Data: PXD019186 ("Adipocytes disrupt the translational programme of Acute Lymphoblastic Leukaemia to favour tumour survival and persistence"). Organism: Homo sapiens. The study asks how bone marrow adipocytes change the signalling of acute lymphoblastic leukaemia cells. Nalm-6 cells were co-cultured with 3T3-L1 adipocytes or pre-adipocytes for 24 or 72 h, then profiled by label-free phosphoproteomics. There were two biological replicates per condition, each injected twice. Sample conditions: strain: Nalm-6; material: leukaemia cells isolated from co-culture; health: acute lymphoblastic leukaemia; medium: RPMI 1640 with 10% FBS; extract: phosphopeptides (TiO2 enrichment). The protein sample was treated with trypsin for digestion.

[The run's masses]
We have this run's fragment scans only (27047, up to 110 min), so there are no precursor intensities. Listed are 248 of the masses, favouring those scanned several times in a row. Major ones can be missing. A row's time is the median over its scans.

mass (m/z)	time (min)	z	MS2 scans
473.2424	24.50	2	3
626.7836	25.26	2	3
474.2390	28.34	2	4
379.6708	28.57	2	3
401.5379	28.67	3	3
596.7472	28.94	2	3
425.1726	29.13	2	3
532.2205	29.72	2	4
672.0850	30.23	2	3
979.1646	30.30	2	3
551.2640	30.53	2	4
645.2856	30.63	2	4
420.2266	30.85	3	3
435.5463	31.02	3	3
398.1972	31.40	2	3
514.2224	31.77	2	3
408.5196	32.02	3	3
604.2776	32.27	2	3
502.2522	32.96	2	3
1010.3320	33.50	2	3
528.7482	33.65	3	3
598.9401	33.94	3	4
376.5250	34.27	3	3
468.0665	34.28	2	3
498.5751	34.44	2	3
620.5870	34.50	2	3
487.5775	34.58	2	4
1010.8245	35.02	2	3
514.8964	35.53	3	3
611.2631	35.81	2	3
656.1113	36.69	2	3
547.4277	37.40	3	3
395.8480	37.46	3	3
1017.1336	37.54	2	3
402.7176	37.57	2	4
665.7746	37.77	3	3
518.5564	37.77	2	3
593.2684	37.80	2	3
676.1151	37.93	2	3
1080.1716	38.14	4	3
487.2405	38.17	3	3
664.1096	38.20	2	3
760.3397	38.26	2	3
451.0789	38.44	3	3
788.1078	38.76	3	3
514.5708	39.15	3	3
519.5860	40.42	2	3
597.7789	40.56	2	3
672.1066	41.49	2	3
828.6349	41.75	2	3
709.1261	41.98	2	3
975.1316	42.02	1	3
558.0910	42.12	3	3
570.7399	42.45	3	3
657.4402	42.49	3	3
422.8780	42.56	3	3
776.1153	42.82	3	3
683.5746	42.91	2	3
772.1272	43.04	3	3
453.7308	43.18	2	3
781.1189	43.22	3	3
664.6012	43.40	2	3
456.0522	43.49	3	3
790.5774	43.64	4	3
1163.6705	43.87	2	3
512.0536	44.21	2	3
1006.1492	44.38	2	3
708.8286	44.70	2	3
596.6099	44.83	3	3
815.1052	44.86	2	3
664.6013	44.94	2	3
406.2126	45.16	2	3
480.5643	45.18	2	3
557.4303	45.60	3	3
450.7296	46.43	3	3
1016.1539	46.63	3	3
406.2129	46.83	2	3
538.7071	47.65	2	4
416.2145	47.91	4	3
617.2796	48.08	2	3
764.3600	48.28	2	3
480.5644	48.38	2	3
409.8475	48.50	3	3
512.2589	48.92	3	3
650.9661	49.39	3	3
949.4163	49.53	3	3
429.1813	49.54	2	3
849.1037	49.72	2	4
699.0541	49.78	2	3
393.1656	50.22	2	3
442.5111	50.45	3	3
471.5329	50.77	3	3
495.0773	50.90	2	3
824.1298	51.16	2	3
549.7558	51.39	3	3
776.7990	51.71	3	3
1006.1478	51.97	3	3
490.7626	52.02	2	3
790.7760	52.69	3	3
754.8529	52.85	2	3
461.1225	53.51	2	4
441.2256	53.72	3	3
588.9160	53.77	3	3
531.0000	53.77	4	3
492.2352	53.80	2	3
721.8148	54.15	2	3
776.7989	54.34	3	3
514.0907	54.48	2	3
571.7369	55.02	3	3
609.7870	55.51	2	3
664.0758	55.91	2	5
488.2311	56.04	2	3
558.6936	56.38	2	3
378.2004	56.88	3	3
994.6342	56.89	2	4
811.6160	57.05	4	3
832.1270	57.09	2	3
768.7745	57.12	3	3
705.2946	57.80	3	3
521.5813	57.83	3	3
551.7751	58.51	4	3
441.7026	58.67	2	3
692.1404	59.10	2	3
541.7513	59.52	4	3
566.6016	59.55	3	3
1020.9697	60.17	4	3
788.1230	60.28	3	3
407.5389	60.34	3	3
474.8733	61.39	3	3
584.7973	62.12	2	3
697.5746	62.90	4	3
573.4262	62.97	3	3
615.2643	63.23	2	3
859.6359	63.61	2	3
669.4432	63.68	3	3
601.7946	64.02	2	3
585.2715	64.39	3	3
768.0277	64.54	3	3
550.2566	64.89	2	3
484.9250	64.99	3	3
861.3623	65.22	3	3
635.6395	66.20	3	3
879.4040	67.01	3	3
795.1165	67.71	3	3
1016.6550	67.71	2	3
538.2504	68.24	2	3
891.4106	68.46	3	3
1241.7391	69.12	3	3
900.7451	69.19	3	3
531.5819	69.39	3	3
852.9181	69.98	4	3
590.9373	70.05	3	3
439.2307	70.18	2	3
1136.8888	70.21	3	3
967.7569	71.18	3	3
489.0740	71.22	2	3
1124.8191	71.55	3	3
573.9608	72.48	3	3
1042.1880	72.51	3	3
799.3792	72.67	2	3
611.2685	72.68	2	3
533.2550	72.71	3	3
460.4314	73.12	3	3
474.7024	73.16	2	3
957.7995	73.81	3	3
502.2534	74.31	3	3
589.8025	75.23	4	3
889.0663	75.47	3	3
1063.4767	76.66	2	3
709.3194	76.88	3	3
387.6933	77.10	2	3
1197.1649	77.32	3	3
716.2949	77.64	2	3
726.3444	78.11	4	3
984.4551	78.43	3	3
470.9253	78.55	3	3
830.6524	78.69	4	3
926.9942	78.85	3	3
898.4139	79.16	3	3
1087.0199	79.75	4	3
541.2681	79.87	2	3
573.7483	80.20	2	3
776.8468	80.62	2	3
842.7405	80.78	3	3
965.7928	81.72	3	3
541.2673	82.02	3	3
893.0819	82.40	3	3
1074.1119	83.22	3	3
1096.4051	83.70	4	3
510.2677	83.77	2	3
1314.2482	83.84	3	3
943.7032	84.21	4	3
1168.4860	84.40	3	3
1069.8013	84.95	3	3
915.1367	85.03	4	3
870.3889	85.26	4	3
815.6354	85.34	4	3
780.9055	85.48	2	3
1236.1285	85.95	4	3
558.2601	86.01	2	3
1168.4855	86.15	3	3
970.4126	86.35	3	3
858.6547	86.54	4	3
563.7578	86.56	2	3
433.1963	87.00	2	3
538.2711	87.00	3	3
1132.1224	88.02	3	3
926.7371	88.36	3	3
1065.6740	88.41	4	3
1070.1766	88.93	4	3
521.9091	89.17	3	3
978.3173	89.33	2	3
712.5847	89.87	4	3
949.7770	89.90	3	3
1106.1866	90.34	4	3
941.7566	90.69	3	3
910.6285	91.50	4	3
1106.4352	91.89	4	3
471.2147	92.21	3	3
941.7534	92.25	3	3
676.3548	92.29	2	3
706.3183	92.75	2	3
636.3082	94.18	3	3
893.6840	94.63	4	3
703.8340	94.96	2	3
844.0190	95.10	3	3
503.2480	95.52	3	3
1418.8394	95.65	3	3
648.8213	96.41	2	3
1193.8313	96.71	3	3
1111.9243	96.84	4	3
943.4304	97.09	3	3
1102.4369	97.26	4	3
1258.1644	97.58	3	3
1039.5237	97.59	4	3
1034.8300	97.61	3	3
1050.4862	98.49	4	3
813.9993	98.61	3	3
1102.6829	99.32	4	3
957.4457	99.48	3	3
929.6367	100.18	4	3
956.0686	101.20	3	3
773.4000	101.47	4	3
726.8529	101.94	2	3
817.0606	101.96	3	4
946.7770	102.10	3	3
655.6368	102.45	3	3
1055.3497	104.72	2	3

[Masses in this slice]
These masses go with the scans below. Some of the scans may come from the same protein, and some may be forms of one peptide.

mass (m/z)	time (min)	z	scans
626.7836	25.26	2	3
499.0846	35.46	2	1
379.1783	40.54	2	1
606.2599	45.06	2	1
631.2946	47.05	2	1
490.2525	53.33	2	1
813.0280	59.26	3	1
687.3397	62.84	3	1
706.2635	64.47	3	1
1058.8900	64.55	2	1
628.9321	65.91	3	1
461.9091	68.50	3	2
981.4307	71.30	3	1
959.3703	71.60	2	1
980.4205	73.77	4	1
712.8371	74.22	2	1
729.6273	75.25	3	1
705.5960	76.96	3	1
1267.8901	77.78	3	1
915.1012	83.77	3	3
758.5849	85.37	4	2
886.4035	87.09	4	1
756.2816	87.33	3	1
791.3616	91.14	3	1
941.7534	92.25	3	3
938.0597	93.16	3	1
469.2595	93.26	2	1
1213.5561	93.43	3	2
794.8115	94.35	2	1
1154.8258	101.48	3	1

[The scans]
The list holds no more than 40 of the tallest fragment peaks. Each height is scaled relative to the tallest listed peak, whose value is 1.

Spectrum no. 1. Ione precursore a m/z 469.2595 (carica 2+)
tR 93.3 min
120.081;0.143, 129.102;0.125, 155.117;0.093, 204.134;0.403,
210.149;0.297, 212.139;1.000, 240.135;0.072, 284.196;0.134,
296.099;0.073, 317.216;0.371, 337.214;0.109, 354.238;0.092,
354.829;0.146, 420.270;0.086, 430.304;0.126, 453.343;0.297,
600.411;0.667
Interpreted peaks:
600.411 y6
204.134 y2
317.216 y3
284.196 int IGL
430.304 y4
129.102 y1-H2O
420.270 precursor-H3PO4^2+
240.135 b3-H3PO4
Top hit: GS[Phospho]IGLLLGK
Reliability: confident, 99%
From: Angiomotin-like protein 1 (AMOTL1, Q8IY63)

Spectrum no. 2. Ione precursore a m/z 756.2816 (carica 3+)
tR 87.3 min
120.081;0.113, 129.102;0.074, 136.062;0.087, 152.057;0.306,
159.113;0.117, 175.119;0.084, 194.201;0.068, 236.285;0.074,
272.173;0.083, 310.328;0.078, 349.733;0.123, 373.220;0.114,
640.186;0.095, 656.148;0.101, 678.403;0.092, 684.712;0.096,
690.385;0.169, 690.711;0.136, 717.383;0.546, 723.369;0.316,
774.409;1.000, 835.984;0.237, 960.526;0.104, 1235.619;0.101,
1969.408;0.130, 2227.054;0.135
Interpreted peaks: no assignments
Top hit: no confident match

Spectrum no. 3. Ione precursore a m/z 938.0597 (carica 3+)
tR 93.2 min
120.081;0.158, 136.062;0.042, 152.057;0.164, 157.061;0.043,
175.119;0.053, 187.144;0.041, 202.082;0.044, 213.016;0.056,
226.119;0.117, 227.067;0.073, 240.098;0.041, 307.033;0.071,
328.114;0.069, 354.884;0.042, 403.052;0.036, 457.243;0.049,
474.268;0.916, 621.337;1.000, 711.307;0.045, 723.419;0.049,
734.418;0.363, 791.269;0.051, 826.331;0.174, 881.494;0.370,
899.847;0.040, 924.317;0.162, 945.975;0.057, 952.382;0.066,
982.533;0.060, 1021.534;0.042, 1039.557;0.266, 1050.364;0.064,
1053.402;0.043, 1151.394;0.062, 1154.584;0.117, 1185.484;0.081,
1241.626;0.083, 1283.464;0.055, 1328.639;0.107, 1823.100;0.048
Interpreted peaks:
621.337 y5
474.268 y4
881.494 y7
734.418 y6
1039.557 y9
826.331 b8-H3PO4
924.317 b8
120.081 imm. F
1154.584 y10
1328.639 y12
1241.626 y11
1185.484 b12-H3PO4
1050.364 b10-H2O
1151.394 b11-H2O
982.533 y8
1283.464 b12
175.119 y1
791.269 b7-H2O
457.243 y4-NH3
711.307 b7-H3PO4
202.082 int NS
1021.534 y9-H2O
Top hit: [Gln->pyro-Glu]-QGS[Phospho]RESTDGSTNSNSSDGTFIFPTTR
Reliability: tentative, 50%
Other contenders: [Gln->pyro-Glu]-QGSRES[Phospho]TDGSTNSNSSDGTFIFPTTR - tentative, 40%; [Gln->pyro-Glu]-QGSREST[Phospho]DGSTNSNSSDGTFIFPTTR - doubtful, 10%
Localization is not certain.
From: Regulating synaptic membrane exocytosis protein 3 (RIMS3, Q9UJD0)

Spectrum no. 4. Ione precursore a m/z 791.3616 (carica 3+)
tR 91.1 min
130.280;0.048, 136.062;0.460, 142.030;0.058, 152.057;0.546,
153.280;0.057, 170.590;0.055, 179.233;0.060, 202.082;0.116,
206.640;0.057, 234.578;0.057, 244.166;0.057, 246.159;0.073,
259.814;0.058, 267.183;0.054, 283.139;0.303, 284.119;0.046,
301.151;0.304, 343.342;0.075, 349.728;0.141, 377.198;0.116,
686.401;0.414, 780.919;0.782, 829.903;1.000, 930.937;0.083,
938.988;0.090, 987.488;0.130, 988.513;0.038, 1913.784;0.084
Interpreted peaks:
829.903 y15-H3PO4^2+
686.401 y6
301.151 b3
283.139 b3-H2O
987.488 y18-H3PO4^2+
377.198 y3
202.082 b2
930.937 y17-H3PO4^2+
246.159 y2
Top hit: NSVLSDPGLDS[Phospho]PRTS[Phospho]PVIMAR
Reliability: leaning, 65%
Other contenders: NSVLSDPGLDSPRT[Phospho]S[Phospho]PVIMAR - doubtful, 15%; NSVLSDPGLDS[Phospho]PRT[Phospho]SPVIMAR - doubtful, 10%
Localization is not certain.
From: Rho guanine nucleotide exchange factor 11 (ARHGEF11, O15085)

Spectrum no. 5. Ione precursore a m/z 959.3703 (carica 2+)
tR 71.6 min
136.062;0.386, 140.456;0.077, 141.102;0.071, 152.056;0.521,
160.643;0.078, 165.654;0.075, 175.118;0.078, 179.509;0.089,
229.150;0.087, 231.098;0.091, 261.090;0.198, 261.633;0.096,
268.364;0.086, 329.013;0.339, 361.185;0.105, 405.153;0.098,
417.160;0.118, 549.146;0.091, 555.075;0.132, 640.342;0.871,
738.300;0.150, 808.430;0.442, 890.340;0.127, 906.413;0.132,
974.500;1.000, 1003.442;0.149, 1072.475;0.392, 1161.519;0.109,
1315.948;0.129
Interpreted peaks:
640.342 y6-H3PO4
808.430 y8-H3PO4
1072.475 y10-H3PO4
261.090 b2
906.413 y8
417.160 int TEAD
361.185 y3
175.118 y1
Top hit: METEADAPS[Phospho]PAPS[Phospho]LGER
Reliability: fairly confident, 90%
From: Chromodomain-helicase-DNA-binding protein 3 (CHD3, Q12873)

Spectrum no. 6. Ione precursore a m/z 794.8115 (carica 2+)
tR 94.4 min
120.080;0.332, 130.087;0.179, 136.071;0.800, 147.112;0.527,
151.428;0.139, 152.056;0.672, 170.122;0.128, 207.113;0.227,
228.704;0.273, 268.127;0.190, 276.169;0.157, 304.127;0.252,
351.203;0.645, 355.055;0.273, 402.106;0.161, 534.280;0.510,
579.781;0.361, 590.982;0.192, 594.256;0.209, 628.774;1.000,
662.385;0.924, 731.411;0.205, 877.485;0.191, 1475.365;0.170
Interpreted peaks:
628.774 y11-H3PO4^2+
662.385 y6
351.203 y3
147.112 y1
120.080 imm. F
304.127 b3-H3PO4
207.113 a2
594.256 y10^2+
731.411 y7-H3PO4
130.087 y1-NH3
402.106 b3
276.169 y2-H2O
Top hit: AYS[Phospho]PTC[Carbamidomethyl]S[Phospho]PTLGFK
Reliability: confident, 98%
From: Transcription factor Gibbin (AHDC1, Q5TGY3)

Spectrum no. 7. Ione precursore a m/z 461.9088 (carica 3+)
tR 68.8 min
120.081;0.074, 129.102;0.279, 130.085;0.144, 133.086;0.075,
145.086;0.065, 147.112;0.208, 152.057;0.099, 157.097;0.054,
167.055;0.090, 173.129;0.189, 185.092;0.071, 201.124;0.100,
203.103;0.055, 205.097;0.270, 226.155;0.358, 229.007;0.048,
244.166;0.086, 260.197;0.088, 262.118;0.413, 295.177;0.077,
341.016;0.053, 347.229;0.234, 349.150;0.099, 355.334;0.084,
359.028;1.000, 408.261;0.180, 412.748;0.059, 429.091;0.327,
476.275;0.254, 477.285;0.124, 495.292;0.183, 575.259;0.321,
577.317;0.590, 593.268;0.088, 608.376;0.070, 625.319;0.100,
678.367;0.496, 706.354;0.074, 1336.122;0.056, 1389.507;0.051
Interpreted peaks:
577.317 y5
678.367 y6
226.155 b2
575.259 b5-H2O
129.102 y1-H2O
476.275 y4
347.229 y3
147.112 y1
173.129 int IS-CO
495.292 b5-H3PO4
408.261 b4-H3PO4
130.085 y1-NH3
201.124 int IS
593.268 b5
260.197 y2
295.177 b3-H3PO4
706.354 b6
185.092 int TT-H2O
608.376 b6-H3PO4
203.103 int TT
Top hit: KPS[Phospho]ISITTESLK
Reliability: fairly confident, 95%
From: Apoptotic chromatin condensation inducer in the nucleus (ACIN1, Q9UKV3)

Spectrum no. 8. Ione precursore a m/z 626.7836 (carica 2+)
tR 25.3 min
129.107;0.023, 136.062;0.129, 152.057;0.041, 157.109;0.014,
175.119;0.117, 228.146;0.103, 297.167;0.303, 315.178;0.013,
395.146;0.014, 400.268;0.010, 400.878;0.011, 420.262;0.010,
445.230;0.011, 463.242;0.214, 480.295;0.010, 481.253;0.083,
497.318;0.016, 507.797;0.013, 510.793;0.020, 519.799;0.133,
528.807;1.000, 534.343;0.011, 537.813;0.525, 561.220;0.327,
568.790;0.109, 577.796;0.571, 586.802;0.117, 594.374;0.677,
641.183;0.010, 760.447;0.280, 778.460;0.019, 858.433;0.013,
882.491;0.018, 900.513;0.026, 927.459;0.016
Interpreted peaks:
594.374 y5
577.796 precursor-H3PO4^2+
561.220 b5-H3PO4
297.167 b3-H3PO4
760.447 y7-H3PO4
175.119 y1
228.146 b2
497.318 y4
927.459 y8-H3PO4
395.146 b3
157.109 y1-H2O
858.433 y7
420.262 int PPPK
400.268 y3
480.295 y4-NH3
641.183 b5-H2O
Top hit: RAS[Phospho]PS[Phospho]PPPKR
Reliability: confident, 99%
From: Serine/arginine repetitive matrix protein 1 (SRRM1, Q8IYB3)

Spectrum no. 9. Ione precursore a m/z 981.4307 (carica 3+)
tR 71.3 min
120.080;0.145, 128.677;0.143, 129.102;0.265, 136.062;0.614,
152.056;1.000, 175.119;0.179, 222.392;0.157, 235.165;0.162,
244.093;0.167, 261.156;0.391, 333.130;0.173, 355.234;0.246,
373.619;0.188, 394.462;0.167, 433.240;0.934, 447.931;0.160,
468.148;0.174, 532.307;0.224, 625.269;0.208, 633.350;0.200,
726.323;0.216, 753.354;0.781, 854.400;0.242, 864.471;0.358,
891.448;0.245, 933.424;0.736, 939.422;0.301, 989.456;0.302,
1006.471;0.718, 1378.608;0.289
Interpreted peaks:
433.240 y5
1006.471 y10
261.156 y3
989.456 y10-NH3
939.422 y18^2+
1378.608 y13
129.102 y1-H2O
891.448 y9
532.307 y6
633.350 y7
Top hit: DSENT[Phospho]PVKGGTVADLDEQDEETVTAGGK
Reliability: leaning, 70%
Other contenders: DS[Phospho]ENTPVKGGTVADLDEQDEETVTAGGK - doubtful, 15%; DSENTPVKGGT[Phospho]VADLDEQDEETVTAGGK - doubtful, 5%
Localization is not certain.
From: SWI/SNF complex subunit SMARCC1 (SMARCC1, Q92922)

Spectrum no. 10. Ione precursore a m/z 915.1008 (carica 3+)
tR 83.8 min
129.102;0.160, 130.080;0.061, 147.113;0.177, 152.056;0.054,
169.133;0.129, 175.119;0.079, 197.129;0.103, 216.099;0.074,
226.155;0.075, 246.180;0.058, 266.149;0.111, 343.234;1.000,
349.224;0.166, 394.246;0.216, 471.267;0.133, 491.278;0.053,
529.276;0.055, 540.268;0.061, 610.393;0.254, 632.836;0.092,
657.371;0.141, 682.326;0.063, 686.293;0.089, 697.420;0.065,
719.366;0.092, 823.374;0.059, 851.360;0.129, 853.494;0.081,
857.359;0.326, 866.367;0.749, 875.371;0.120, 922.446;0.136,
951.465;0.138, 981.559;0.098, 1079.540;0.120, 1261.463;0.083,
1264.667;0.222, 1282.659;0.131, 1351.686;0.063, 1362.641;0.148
Interpreted peaks:
343.234 y3
610.393 y6
1264.667 y12-H3PO4
394.246 b4
147.113 y1
129.102 y1-H2O
1362.641 y12
657.371 b7-H3PO4
951.465 b9
169.133 int PV-CO
1079.540 b10
266.149 int PPA
197.129 int PV
981.559 b10-H3PO4
632.836 y12-H3PO4^2+
686.293 int PPS[Phospho]PVQ
853.494 b9-H3PO4
226.155 b2
216.099 int QS
697.420 y7
1351.686 y13-H3PO4
682.326 b13-H2O^2+
540.268 b10^2+
246.180 y2
491.278 b10-H3PO4^2+
Top hit: KPPAPPS[Phospho]PVQSQSPS[Phospho]TNWSPAVPVK
Reliability: doubtful, 30%
Other contenders: KPPAPPS[Phospho]PVQSQSPST[Phospho]NWSPAVPVK - doubtful, 30%; KPPAPPS[Phospho]PVQSQS[Phospho]PSTNWSPAVPVK - doubtful, 25%; KPPAPPS[Phospho]PVQSQSPSTNWS[Phospho]PAVPVK - doubtful, 15%
Localization is not certain.
From: Serine/arginine repetitive matrix protein 1 (SRRM1, Q8IYB3)

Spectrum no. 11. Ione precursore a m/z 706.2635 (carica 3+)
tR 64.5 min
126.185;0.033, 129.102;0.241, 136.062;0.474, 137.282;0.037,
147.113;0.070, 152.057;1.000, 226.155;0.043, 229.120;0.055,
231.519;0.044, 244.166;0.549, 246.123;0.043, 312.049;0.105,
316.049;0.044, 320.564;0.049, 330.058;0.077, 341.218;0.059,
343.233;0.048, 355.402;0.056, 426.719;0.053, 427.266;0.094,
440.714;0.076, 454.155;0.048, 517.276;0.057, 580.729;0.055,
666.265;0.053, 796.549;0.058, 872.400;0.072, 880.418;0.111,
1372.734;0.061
Interpreted peaks:
244.166 y2
129.102 y1-H2O
427.266 b4
872.400 y8-H3PO4
147.113 y1
343.233 y3
226.155 y2-H2O
Top hit: KNAIAS[Phospho]DS[Phospho]EADS[Phospho]DTEVPK
Reliability: tentative, 55%
Other contenders: KNAIAS[Phospho]DS[Phospho]EADSDT[Phospho]EVPK - doubtful, 20%
Localization is not certain.
From: RNA polymerase-associated protein LEO1 (LEO1, Q8WVC0), if the peptide is right

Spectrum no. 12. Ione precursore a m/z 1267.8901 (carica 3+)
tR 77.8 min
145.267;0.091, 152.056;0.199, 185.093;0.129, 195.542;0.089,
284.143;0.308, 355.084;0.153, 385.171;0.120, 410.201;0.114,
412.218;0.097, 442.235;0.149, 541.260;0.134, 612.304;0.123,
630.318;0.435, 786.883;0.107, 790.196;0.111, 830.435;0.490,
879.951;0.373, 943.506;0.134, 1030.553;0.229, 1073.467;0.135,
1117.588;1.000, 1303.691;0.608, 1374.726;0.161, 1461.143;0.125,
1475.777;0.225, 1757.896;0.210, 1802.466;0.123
Interpreted peaks:
1117.588 y11
1303.691 y13
830.435 y8
630.318 y6
879.951 y18^2+
1030.553 y10
1475.777 y15
1374.726 y14
442.235 y4
1073.467 b11
541.260 b5
943.506 y9
185.093 b2
612.304 b6
385.171 int PADT
786.883 y16-H2O^2+
412.218 b4
Top hit: SPVQEASSATDTDTNS[Phospho]QEDPADTASVSSLSLSTGHTK
Reliability: doubtful, 25%
Other contenders: SPVQEASS[Phospho]ATDTDTNSQEDPADTASVSSLSLSTGHTK - doubtful, 15%; SPVQEASSATDTDT[Phospho]NSQEDPADTASVSSLSLSTGHTK - doubtful, 15%; SPVQEASSATDT[Phospho]DTNSQEDPADTASVSSLSLSTGHTK - doubtful, 10%
Localization is not certain.
From: Protein FAM91A1 (FAM91A1, Q658Y4), if the peptide is right

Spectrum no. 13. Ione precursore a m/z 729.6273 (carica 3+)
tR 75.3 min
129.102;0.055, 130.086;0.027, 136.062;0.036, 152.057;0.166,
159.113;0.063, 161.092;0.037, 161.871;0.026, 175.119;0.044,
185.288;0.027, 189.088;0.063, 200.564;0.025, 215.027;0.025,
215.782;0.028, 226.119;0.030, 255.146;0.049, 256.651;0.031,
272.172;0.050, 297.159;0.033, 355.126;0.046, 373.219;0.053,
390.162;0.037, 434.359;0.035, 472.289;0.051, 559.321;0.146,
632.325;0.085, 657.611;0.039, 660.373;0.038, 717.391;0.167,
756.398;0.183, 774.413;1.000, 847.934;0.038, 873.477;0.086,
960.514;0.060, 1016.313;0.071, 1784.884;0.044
Interpreted peaks:
774.413 y8
756.398 y8-H2O
717.391 y7
559.321 y5
873.477 y9
1016.313 b9-H3PO4
189.088 b2
960.514 y10
373.219 y3
472.289 y4
272.172 y2
255.146 y2-NH3
175.119 y1
660.373 y6
161.092 a2
Top hit: TSS[Phospho]TC[Carbamidomethyl]SNES[Phospho]LSVGGTSVTPR
Reliability: doubtful, 20%
Other contenders: TSS[Phospho]TC[Carbamidomethyl]S[Phospho]NESLSVGGTSVTPR - doubtful, 20%; TSSTC[Carbamidomethyl]S[Phospho]NES[Phospho]LSVGGTSVTPR - doubtful, 15%; TSST[Phospho]C[Carbamidomethyl]SNES[Phospho]LSVGGTSVTPR - doubtful, 10%
Localization is not certain.
From: TBC1 domain family member 4 (TBC1D4, O60343), if the peptide is right

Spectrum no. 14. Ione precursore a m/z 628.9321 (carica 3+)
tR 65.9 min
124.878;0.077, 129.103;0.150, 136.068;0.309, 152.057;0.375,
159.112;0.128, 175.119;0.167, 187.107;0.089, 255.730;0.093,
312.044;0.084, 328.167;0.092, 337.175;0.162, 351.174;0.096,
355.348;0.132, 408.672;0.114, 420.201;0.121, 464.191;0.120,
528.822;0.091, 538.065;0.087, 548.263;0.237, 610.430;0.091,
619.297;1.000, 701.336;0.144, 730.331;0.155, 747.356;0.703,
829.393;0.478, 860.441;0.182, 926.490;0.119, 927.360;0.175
Interpreted peaks:
619.297 y5
747.356 y6
548.263 y4
860.441 y7
175.119 y1
730.331 y6-NH3
159.112 a2
420.201 y3
464.191 b8-H3PO4^2+
187.107 b2
Top hit: SVS[Phospho]RGS[Phospho]YQLQAQMNR
Reliability: tentative, 45%
Other contenders: SVS[Phospho]RGSY[Phospho]QLQAQMNR - doubtful, 20%; SVSRGS[Phospho]Y[Phospho]QLQAQMNR - doubtful, 20%; S[Phospho]VSRGS[Phospho]YQLQAQMNR - doubtful, 5%
Localization is not certain.
From: WD repeat-containing protein 13 (WDR13, Q9H1Z4)

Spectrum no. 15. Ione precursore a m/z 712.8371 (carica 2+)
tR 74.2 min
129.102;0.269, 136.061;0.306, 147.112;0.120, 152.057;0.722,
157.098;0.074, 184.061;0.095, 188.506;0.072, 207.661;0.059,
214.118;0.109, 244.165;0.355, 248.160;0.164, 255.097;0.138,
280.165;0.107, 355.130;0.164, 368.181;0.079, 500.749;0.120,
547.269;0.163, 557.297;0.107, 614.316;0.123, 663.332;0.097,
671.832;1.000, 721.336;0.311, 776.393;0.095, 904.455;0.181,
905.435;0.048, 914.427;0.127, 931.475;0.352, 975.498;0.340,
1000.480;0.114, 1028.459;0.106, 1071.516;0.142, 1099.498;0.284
Interpreted peaks:
931.475 y9
721.336 y7
129.102 a2
248.160 y2
547.269 y5
614.316 y13-H3PO4^2+
147.112 y1
500.749 y10-H3PO4^2+
214.118 b3
557.297 y11-H3PO4^2+
157.098 b2
Top hit: VGGLS[Phospho]PLSSPSDTK
Reliability: confident, 99%
From: Apoptotic chromatin condensation inducer in the nucleus (ACIN1, Q9UKV3)

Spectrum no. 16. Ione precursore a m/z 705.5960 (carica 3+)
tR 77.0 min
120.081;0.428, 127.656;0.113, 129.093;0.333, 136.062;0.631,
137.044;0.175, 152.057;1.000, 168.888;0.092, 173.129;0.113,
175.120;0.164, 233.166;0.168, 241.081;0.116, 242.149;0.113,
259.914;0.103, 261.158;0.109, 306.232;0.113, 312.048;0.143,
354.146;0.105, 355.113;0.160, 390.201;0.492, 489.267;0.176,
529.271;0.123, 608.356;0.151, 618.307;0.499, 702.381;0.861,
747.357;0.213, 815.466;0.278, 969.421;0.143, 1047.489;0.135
Interpreted peaks:
618.307 y5
390.201 b3
120.081 imm. F
489.267 y4
233.166 a2
261.158 b2
Top hit: FLET[Phospho]DS[Phospho]EEEQEEVNEK
Reliability: fairly confident, 90%
From: Nucleolar protein 8 (NOL8, Q76FK4)

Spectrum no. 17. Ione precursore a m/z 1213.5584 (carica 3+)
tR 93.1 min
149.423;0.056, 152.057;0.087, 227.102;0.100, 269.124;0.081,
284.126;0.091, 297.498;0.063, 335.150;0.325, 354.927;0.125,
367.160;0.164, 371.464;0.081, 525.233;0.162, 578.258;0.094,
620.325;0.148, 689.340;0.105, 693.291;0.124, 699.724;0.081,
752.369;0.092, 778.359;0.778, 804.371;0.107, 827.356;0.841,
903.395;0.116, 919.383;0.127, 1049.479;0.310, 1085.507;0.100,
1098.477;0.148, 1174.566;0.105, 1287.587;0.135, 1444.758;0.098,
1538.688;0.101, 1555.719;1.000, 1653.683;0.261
Interpreted peaks:
1555.719 y16-H3PO4
827.356 y16^2+
778.359 y16-H3PO4^2+
335.150 y2
1049.479 y22-H3PO4^2+
1653.683 y16
1098.477 y22^2+
620.325 y5
1287.587 y12-H3PO4
919.383 y8-H3PO4
693.291 y12^2+
804.371 y7-H3PO4
689.340 y6-H3PO4
1174.566 b13
227.102 int PE
284.126 int PEG
269.124 int PGGG
Top hit: LASPSGSTSSGLEVVAPEGTSAPGGGPGTLDDS[Phospho]ATIC[Carbamidomethyl]R
Reliability: tentative, 55%
From: Transcription intermediary factor 1-beta (TRIM28, Q13263), if the peptide is right

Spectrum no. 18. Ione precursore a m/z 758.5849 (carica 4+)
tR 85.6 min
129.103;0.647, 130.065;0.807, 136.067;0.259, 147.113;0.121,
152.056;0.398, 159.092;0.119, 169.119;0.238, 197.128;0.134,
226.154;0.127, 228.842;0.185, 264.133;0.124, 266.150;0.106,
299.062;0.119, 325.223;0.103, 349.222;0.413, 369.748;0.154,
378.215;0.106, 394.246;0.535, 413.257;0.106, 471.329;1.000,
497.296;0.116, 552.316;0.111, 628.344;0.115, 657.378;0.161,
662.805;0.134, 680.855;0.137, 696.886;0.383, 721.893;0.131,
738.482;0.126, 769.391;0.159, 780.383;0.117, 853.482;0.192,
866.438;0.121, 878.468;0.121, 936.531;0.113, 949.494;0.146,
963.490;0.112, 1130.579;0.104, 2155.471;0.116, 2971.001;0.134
Interpreted peaks:
471.329 y4
129.103 y1-H2O
394.246 b4
696.886 y13-H3PO4^2+
657.378 b7-H3PO4
369.748 y7^2+
226.154 b2
738.482 y7
147.113 y1
159.092 imm. W
780.383 y14-H3PO4^2+
497.296 y9-H3PO4^2+
266.150 int PPA
325.223 int PVK
Top hit: KPPAPPS[Phospho]PVQS[Phospho]QS[Phospho]PSTNWS[Phospho]PAVPVKK
Reliability: leaning, 70%
Other contenders: KPPAPPS[Phospho]PVQS[Phospho]QS[Phospho]PS[Phospho]TNWSPAVPVKK - doubtful, 10%; KPPAPPS[Phospho]PVQS[Phospho]QS[Phospho]PST[Phospho]NWSPAVPVKK - doubtful, 5%
Localization is not certain.
From: Serine/arginine repetitive matrix protein 1 (SRRM1, Q8IYB3)

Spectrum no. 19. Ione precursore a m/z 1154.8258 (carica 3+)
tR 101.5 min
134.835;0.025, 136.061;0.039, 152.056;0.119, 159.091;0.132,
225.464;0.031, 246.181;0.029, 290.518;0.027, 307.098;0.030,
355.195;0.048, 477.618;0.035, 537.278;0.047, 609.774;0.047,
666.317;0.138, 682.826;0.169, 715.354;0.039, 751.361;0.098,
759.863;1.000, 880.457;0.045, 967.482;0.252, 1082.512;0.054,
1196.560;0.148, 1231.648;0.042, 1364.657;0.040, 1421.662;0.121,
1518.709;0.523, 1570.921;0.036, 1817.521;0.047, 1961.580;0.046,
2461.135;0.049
Interpreted peaks:
759.863 y14^2+
1518.709 y14
967.482 y8
682.826 y12^2+
1196.560 y10
666.317 y5
159.091 imm. W
1421.662 y13
751.361 y14-NH3^2+
1082.512 y9
537.278 y4
880.457 y7
1364.657 y12
Top hit: S[Phospho]PTTS[Phospho]PIYHNGQDLSWPGPANDSTLEAQYR
Reliability: tentative, 45%
Other contenders: S[Phospho]PTTSPIYHNGQDLS[Phospho]WPGPANDSTLEAQYR - doubtful, 5%; S[Phospho]PTT[Phospho]SPIYHNGQDLSWPGPANDSTLEAQYR - doubtful, 5%; SPTT[Phospho]S[Phospho]PIYHNGQDLSWPGPANDSTLEAQYR - doubtful, 5%
Localization is not certain.
From: Docking protein 3 (DOK3, Q7L591), if the peptide is right

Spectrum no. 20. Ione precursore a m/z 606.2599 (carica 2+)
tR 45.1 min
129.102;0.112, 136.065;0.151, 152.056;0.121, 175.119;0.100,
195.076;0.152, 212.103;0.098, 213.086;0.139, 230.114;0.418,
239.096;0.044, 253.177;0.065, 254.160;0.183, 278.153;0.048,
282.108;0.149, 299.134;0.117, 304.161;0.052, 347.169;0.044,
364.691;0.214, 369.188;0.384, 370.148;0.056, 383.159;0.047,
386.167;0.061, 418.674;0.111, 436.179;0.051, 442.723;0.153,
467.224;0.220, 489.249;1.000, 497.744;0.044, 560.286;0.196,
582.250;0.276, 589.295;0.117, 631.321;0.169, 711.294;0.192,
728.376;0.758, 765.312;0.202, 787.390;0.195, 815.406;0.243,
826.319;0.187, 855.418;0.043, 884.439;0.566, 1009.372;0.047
Interpreted peaks:
489.249 y5
728.376 y8
230.114 b2
815.406 y9
364.691 y8^2+
560.286 y6
631.321 y7
442.723 y10-H3PO4^2+
213.086 b2-NH3
299.134 b3-H3PO4
129.102 y1-H2O
212.103 b2-H2O
386.167 b4-H3PO4
278.153 y2
Top hit: TQS[Phospho]SPAAPGGMK
Reliability: fairly confident, 90%
Other contenders: TQSS[Phospho]PAAPGGMK - doubtful, 5%
Localization is not certain.
From: Histone deacetylase 5 (HDAC5, Q9UQL6)

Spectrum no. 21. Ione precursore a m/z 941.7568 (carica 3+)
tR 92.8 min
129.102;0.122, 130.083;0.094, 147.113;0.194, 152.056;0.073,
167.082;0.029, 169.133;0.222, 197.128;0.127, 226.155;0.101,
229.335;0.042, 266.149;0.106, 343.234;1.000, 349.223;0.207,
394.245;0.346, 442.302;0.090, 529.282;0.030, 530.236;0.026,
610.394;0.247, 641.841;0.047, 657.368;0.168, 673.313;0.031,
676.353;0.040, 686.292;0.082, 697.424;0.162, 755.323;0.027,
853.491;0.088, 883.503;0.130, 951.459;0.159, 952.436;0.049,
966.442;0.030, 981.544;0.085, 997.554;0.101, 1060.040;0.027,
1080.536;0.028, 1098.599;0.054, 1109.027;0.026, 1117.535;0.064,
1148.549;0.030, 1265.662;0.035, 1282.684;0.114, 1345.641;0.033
Interpreted peaks:
343.234 y3
394.245 b4
610.394 y6
169.133 int PV-CO
147.113 y1
657.368 b7-H3PO4
697.424 y7
883.503 y8
197.128 int PV
129.102 y1-H2O
1282.684 y12
266.149 int PPA
226.155 b2
997.554 y9
442.302 y4
853.491 b9-H3PO4
981.544 b10-H3PO4
686.292 int PPS[Phospho]PVQ
1098.599 y10
641.841 y12^2+
676.353 y13-H3PO4^2+
1265.662 y12-NH3
1148.549 b11-H3PO4
Top hit: KPPAPPS[Phospho]PVQS[Phospho]QS[Phospho]PSTNWSPAVPVK
Reliability: fairly confident, 95%
From: Serine/arginine repetitive matrix protein 1 (SRRM1, Q8IYB3)

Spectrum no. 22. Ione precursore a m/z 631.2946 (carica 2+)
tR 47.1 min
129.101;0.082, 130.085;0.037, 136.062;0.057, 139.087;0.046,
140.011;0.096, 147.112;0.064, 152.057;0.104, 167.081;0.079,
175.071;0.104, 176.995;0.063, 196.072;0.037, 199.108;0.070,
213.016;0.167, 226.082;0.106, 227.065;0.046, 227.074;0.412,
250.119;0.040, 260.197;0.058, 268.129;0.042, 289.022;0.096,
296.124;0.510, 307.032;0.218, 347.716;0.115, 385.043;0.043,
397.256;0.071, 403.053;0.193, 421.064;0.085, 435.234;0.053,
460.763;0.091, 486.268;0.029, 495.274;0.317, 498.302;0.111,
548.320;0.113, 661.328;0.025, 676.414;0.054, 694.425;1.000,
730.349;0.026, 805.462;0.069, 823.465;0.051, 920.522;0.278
Interpreted peaks:
495.274 y9-H3PO4^2+
920.522 y8
175.071 b2
460.763 y8^2+
129.101 y1-H2O
147.112 y1
130.085 y1-NH3
Top hit: SSS[Phospho]LSIPHEPK
Reliability: fairly confident, 85%
From: SH3 and multiple ankyrin repeat domains protein 3 (SHANK3, Q9BYB0)

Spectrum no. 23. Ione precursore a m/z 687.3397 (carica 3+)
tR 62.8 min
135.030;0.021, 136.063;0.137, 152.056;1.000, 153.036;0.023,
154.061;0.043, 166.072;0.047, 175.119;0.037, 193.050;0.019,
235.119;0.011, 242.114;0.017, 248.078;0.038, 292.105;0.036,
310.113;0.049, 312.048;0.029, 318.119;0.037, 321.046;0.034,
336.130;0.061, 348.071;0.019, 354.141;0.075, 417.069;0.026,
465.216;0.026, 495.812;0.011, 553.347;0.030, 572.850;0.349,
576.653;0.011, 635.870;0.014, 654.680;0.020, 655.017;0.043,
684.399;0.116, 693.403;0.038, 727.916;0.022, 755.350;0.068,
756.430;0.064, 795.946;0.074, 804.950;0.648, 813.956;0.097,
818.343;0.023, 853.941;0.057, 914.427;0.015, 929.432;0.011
Interpreted peaks:
804.950 y17-H3PO4^2+
572.850 y11^2+
684.399 y14-H3PO4^2+
354.141 b3
756.430 y16-H3PO4^2+
336.130 b3-H2O
853.941 y17^2+
655.017 precursor-H3PO4^3+ 13C
175.119 y1
553.347 y5
818.343 b9-H3PO4
727.916 y15-H3PO4^2+
654.680 precursor-H3PO4^3+
242.114 int PGS
635.870 y13-H3PO4^2+
495.812 y9^2+
235.119 int HP
Top hit: DTHPGSPGS[Phospho]PGPALRPLPAR
Reliability: fairly confident, 85%
Other contenders: DTHPGS[Phospho]PGSPGPALRPLPAR - doubtful, 5%
Localization is not certain.
From: Zinc finger protein 444 (ZNF444, Q8N0Y2)

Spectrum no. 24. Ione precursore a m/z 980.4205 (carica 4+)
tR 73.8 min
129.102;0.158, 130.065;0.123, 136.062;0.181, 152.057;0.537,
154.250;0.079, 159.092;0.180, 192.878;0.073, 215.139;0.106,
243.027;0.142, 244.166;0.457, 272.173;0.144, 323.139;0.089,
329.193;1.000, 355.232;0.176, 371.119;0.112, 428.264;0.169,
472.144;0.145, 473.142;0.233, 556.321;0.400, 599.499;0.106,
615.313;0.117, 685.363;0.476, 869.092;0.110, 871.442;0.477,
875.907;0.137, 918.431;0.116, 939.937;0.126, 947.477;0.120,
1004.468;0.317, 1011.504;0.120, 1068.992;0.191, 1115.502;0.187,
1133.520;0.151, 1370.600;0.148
Interpreted peaks:
329.193 y3
871.442 y7
685.363 y6
556.321 y5
1115.502 y9
159.092 imm. W
428.264 y4
1370.600 y12-H2O
272.173 y2
215.139 b2
Top hit: LTIS[Phospho]N[Deamidated]GPKNHSVNEEEQEEQGEGSEDEWEQVGPR
Reliability: doubtful, 35%
Other contenders: LTISNGPKNHSVNEEEQEEQGEGS[Phospho]EDEWEQVGPR as its M+1 isotope - doubtful, 5%; LTIS[Phospho]NGPKNHSVN[Deamidated]EEEQEEQGEGSEDEWEQVGPR - doubtful, 5%; LTIS[Phospho]NGPKN[Deamidated]HSVNEEEQEEQGEGSEDEWEQVGPR - doubtful, 5%
From: Ubiquitin carboxyl-terminal hydrolase 10 (USP10, Q14694), if the peptide is right

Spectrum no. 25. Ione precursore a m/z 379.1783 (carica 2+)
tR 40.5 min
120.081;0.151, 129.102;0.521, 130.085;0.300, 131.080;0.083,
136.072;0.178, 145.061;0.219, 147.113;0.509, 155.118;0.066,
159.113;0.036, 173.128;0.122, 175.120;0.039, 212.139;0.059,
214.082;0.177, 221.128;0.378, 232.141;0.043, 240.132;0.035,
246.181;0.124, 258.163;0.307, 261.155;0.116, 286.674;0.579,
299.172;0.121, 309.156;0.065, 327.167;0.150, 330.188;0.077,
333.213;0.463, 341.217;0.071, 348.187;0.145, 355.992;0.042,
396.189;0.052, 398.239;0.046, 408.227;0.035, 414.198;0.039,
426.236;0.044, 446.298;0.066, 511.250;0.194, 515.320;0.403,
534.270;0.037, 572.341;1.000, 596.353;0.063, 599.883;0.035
Interpreted peaks:
572.341 y6-H3PO4
286.674 y6-H3PO4^2+
129.102 y1-H2O
147.113 y1
333.213 y3
515.320 y5-H3PO4
258.163 y5-H3PO4^2+
130.085 y1-NH3
145.061 b2
214.082 b3-H3PO4
327.167 b4-H3PO4
246.181 y2
330.188 precursor-H3PO4^2+
446.298 y4
414.198 b5-H3PO4
Top hit: SGS[Phospho]ISVK
Reliability: confident, 98%
From: Arginine/serine-rich protein PNISR (PNISR, Q8TF01)

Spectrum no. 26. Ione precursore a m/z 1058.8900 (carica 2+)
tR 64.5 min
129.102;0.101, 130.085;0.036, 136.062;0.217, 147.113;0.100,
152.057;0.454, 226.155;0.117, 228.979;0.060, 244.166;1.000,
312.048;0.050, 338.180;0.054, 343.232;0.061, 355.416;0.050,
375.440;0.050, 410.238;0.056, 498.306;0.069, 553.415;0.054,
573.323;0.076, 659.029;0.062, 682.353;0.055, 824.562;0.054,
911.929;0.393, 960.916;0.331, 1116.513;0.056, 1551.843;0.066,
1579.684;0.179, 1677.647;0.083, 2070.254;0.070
Interpreted peaks:
244.166 y2
226.155 y2-H2O
129.102 y1-H2O
147.113 y1
573.323 y5
498.306 b5
343.232 y3
410.238 b4-NH3
682.353 b7-H3PO4
130.085 y1-NH3
Top hit: KNAIAS[Phospho]DS[Phospho]EADS[Phospho]DTEVPK
Reliability: leaning, 75%
From: RNA polymerase-associated protein LEO1 (LEO1, Q8WVC0), if the peptide is right

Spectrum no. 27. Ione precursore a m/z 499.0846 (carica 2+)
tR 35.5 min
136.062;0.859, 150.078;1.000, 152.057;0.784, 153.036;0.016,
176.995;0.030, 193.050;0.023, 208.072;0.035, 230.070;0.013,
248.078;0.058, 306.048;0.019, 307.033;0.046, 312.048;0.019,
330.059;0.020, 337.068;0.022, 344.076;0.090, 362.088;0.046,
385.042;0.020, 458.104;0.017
Interpreted peaks: no assignments
Top hit: unknown

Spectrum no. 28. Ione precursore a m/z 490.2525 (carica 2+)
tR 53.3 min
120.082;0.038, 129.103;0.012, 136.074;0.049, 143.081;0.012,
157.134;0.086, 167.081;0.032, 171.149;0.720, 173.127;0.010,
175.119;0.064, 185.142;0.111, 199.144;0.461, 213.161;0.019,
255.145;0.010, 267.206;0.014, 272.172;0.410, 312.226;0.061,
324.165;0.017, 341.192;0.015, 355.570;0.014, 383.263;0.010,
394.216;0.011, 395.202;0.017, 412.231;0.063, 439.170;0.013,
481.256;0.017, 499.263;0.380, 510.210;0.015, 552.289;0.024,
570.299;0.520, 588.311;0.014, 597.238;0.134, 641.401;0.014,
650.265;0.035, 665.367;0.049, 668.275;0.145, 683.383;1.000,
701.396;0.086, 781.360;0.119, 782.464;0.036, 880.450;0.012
Interpreted peaks:
683.383 y7-H3PO4
171.149 a2
570.299 y6-H3PO4
199.144 b2
272.172 y2
499.263 y5-H3PO4
668.275 y6
597.238 y5
781.360 y7
175.119 y1
412.231 y4-H3PO4
312.226 b3
650.265 y6-H2O
213.161 int VL
510.210 y4
341.192 y3-H3PO4
439.170 y3
255.145 y2-NH3
383.263 b4
Top hit: VVLASAS[Phospho]PR
Reliability: confident, 99%
From: Probable bifunctional dTTP/UTP pyrophosphatase/methyltransferase protein (ASMTL, O95671)

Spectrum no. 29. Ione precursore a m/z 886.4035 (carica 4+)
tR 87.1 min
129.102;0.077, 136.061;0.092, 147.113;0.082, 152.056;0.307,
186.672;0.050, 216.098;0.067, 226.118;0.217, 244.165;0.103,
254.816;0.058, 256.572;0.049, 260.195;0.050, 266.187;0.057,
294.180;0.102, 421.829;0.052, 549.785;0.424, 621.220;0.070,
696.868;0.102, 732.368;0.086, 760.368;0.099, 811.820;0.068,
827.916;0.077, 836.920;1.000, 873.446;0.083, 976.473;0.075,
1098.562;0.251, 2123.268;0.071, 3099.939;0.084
Interpreted peaks:
549.785 y9^2+
1098.562 y9
244.165 y2
294.180 int PPV
760.368 y6
873.446 y7
147.113 y1
129.102 y1-H2O
Top hit: DSSTSYTETKDPSSGQEVAT[Phospho]PPVPQLQVC[Carbamidomethyl]EPK
Reliability: doubtful, 20%
Other contenders: DSSTSY[Phospho]TETKDPSSGQEVATPPVPQLQVC[Carbamidomethyl]EPK - doubtful, 5%; DSSTS[Phospho]YTETKDPSSGQEVATPPVPQLQVC[Carbamidomethyl]EPK - doubtful, 5%; DSS[Phospho]TSYTETKDPSSGQEVATPPVPQLQVC[Carbamidomethyl]EPK - doubtful, 5%
Localization is not certain.
From: Apoptotic chromatin condensation inducer in the nucleus (ACIN1, Q9UKV3), if the peptide is right

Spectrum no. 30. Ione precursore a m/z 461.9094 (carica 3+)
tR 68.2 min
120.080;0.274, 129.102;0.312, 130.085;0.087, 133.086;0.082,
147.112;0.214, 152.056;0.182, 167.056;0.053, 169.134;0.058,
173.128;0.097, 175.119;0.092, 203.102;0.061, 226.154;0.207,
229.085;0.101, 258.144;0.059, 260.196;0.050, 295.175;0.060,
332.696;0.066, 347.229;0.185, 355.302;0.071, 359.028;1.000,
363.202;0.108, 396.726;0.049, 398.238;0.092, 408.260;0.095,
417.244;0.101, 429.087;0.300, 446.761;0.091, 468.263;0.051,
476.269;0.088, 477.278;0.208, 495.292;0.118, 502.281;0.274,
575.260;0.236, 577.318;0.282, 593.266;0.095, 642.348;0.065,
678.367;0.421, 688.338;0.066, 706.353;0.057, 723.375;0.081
The same precursor as scan 7. The peaks in common include scan 7's b5, b6, y1, y2, y3, y4, y5 and y6.
Interpreted peaks:
678.367 y6
129.102 y1-H2O
577.318 y5
575.260 b5-H2O
147.112 y1
226.154 b2
347.229 y3
495.292 b5-H3PO4
593.266 b5
408.260 b4-H3PO4
476.269 y4
130.085 y1-NH3
688.338 b6-H2O
295.175 b3-H3PO4
706.353 b6
260.196 y2
Top hit: KPS[Phospho]ISITTESLK
Reliability: confident, 98%
From: Apoptotic chromatin condensation inducer in the nucleus (ACIN1, Q9UKV3)

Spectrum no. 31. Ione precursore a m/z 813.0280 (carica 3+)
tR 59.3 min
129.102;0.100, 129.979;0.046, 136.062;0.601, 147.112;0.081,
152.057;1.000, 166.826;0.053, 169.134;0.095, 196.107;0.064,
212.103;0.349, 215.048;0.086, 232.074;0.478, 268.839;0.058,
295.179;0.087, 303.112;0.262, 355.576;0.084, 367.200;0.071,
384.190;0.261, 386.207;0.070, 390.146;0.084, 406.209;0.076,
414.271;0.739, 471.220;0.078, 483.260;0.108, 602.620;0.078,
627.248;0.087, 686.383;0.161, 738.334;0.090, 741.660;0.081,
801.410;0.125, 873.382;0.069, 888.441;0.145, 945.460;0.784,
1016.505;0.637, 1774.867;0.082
Interpreted peaks:
945.460 y10
414.271 y4
1016.505 y11
232.074 b2
303.112 b3
384.190 int PSAQ
686.383 y7
888.441 y9
801.410 y8
129.102 y1-H2O
627.248 b7-H2O
390.146 b4
147.112 y1
Top hit: AC[Carbamidomethyl]ASPSAQVEGS[Phospho]PVAGSDGSQPAVK
Reliability: leaning, 65%
Other contenders: AC[Carbamidomethyl]ASPS[Phospho]AQVEGSPVAGSDGSQPAVK - doubtful, 15%; AC[Carbamidomethyl]AS[Phospho]PSAQVEGSPVAGSDGSQPAVK - doubtful, 5%
Localization is not certain.
From: Leucine-rich repeat and WD repeat-containing protein 1 (LRWD1, Q9UFC0)

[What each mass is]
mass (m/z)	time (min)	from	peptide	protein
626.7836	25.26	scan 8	RAS[Phospho]PS[Phospho]PPPKR	SRRM1
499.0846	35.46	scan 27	unlabelled	-
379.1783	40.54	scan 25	SGS[Phospho]ISVK	PNISR
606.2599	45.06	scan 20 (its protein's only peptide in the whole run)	TQS[Phospho]SPAAPGGMK (site uncertain)	HDAC5 (rests on one peptide)
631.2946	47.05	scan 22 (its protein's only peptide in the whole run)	SSS[Phospho]LSIPHEPK	SHANK3 (rests on one peptide)
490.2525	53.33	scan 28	VVLASAS[Phospho]PR	ASMTL
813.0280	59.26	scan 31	AC[Carbamidomethyl]ASPSAQVEGS[Phospho]PVAGSDGSQPAVK (site uncertain)	LRWD1
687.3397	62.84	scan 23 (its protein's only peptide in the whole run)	DTHPGSPGS[Phospho]PGPALRPLPAR (site uncertain)	ZNF444 (rests on one peptide)
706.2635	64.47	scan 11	KNAIAS[Phospho]DS[Phospho]EADS[Phospho]DTEVPK (uncertain)	LEO1, if the peptide is right
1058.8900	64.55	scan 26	KNAIAS[Phospho]DS[Phospho]EADS[Phospho]DTEVPK (uncertain)	LEO1, if the peptide is right
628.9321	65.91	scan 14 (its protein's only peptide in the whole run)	SVS[Phospho]RGS[Phospho]YQLQAQMNR (site uncertain)	WDR13 (rests on one peptide)
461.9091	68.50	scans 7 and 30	KPS[Phospho]ISITTESLK	ACIN1
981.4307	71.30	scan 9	DSENT[Phospho]PVKGGTVADLDEQDEETVTAGGK (site uncertain)	SMARCC1
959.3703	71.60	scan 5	METEADAPS[Phospho]PAPS[Phospho]LGER	CHD3
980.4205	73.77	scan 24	LTIS[Phospho]N[Deamidated]GPKNHSVNEEEQEEQGEGSEDEWEQVGPR (only a guess)	USP10, if the peptide is right
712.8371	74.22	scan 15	VGGLS[Phospho]PLSSPSDTK	ACIN1
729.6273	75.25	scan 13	TSS[Phospho]TC[Carbamidomethyl]SNES[Phospho]LSVGGTSVTPR (only a guess)	TBC1D4, if the peptide is right
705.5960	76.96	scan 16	FLET[Phospho]DS[Phospho]EEEQEEVNEK	NOL8
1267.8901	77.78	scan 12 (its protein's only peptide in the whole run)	SPVQEASSATDTDTNS[Phospho]QEDPADTASVSSLSLSTGHTK (only a guess)	FAM91A1, if the peptide is right (rests on one peptide)
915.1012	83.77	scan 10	KPPAPPS[Phospho]PVQSQSPS[Phospho]TNWSPAVPVK (site uncertain)	SRRM1
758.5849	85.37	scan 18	KPPAPPS[Phospho]PVQS[Phospho]QS[Phospho]PSTNWS[Phospho]PAVPVKK (site uncertain)	SRRM1
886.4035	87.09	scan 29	DSSTSYTETKDPSSGQEVAT[Phospho]PPVPQLQVC[Carbamidomethyl]EPK (only a guess)	ACIN1, if the peptide is right
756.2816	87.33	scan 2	unlabelled	-
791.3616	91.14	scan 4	NSVLSDPGLDS[Phospho]PRTS[Phospho]PVIMAR (site uncertain)	ARHGEF11
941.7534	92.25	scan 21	KPPAPPS[Phospho]PVQS[Phospho]QS[Phospho]PSTNWSPAVPVK	SRRM1
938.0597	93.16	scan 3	[Gln->pyro-Glu]-QGS[Phospho]RESTDGSTNSNSSDGTFIFPTTR (site uncertain)	RIMS3
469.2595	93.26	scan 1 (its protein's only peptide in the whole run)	GS[Phospho]IGLLLGK	AMOTL1 (rests on one peptide)
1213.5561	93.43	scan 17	LASPSGSTSSGLEVVAPEGTSAPGGGPGTLDDS[Phospho]ATIC[Carbamidomethyl]R (uncertain)	TRIM28, if the peptide is right
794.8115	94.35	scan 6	AYS[Phospho]PTC[Carbamidomethyl]S[Phospho]PTLGFK	AHDC1
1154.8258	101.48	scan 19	S[Phospho]PTTS[Phospho]PIYHNGQDLSWPGPANDSTLEAQYR (only a guess)	DOK3, if the peptide is right

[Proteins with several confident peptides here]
- Scans 7, 15 and 30: 2 peptides of Apoptotic chromatin condensation inducer in the nucleus (ACIN1, Q9UKV3). These scans cover residues 474-487 and 861-872 of its 1341 residues. Scan 29 may belong here too.
- Scans 8, 10, 18 and 21: 3 peptides of Serine/arginine repetitive matrix protein 1 (SRRM1, Q8IYB3). These scans cover residues 624-633 and 763-788 of its 904 residues.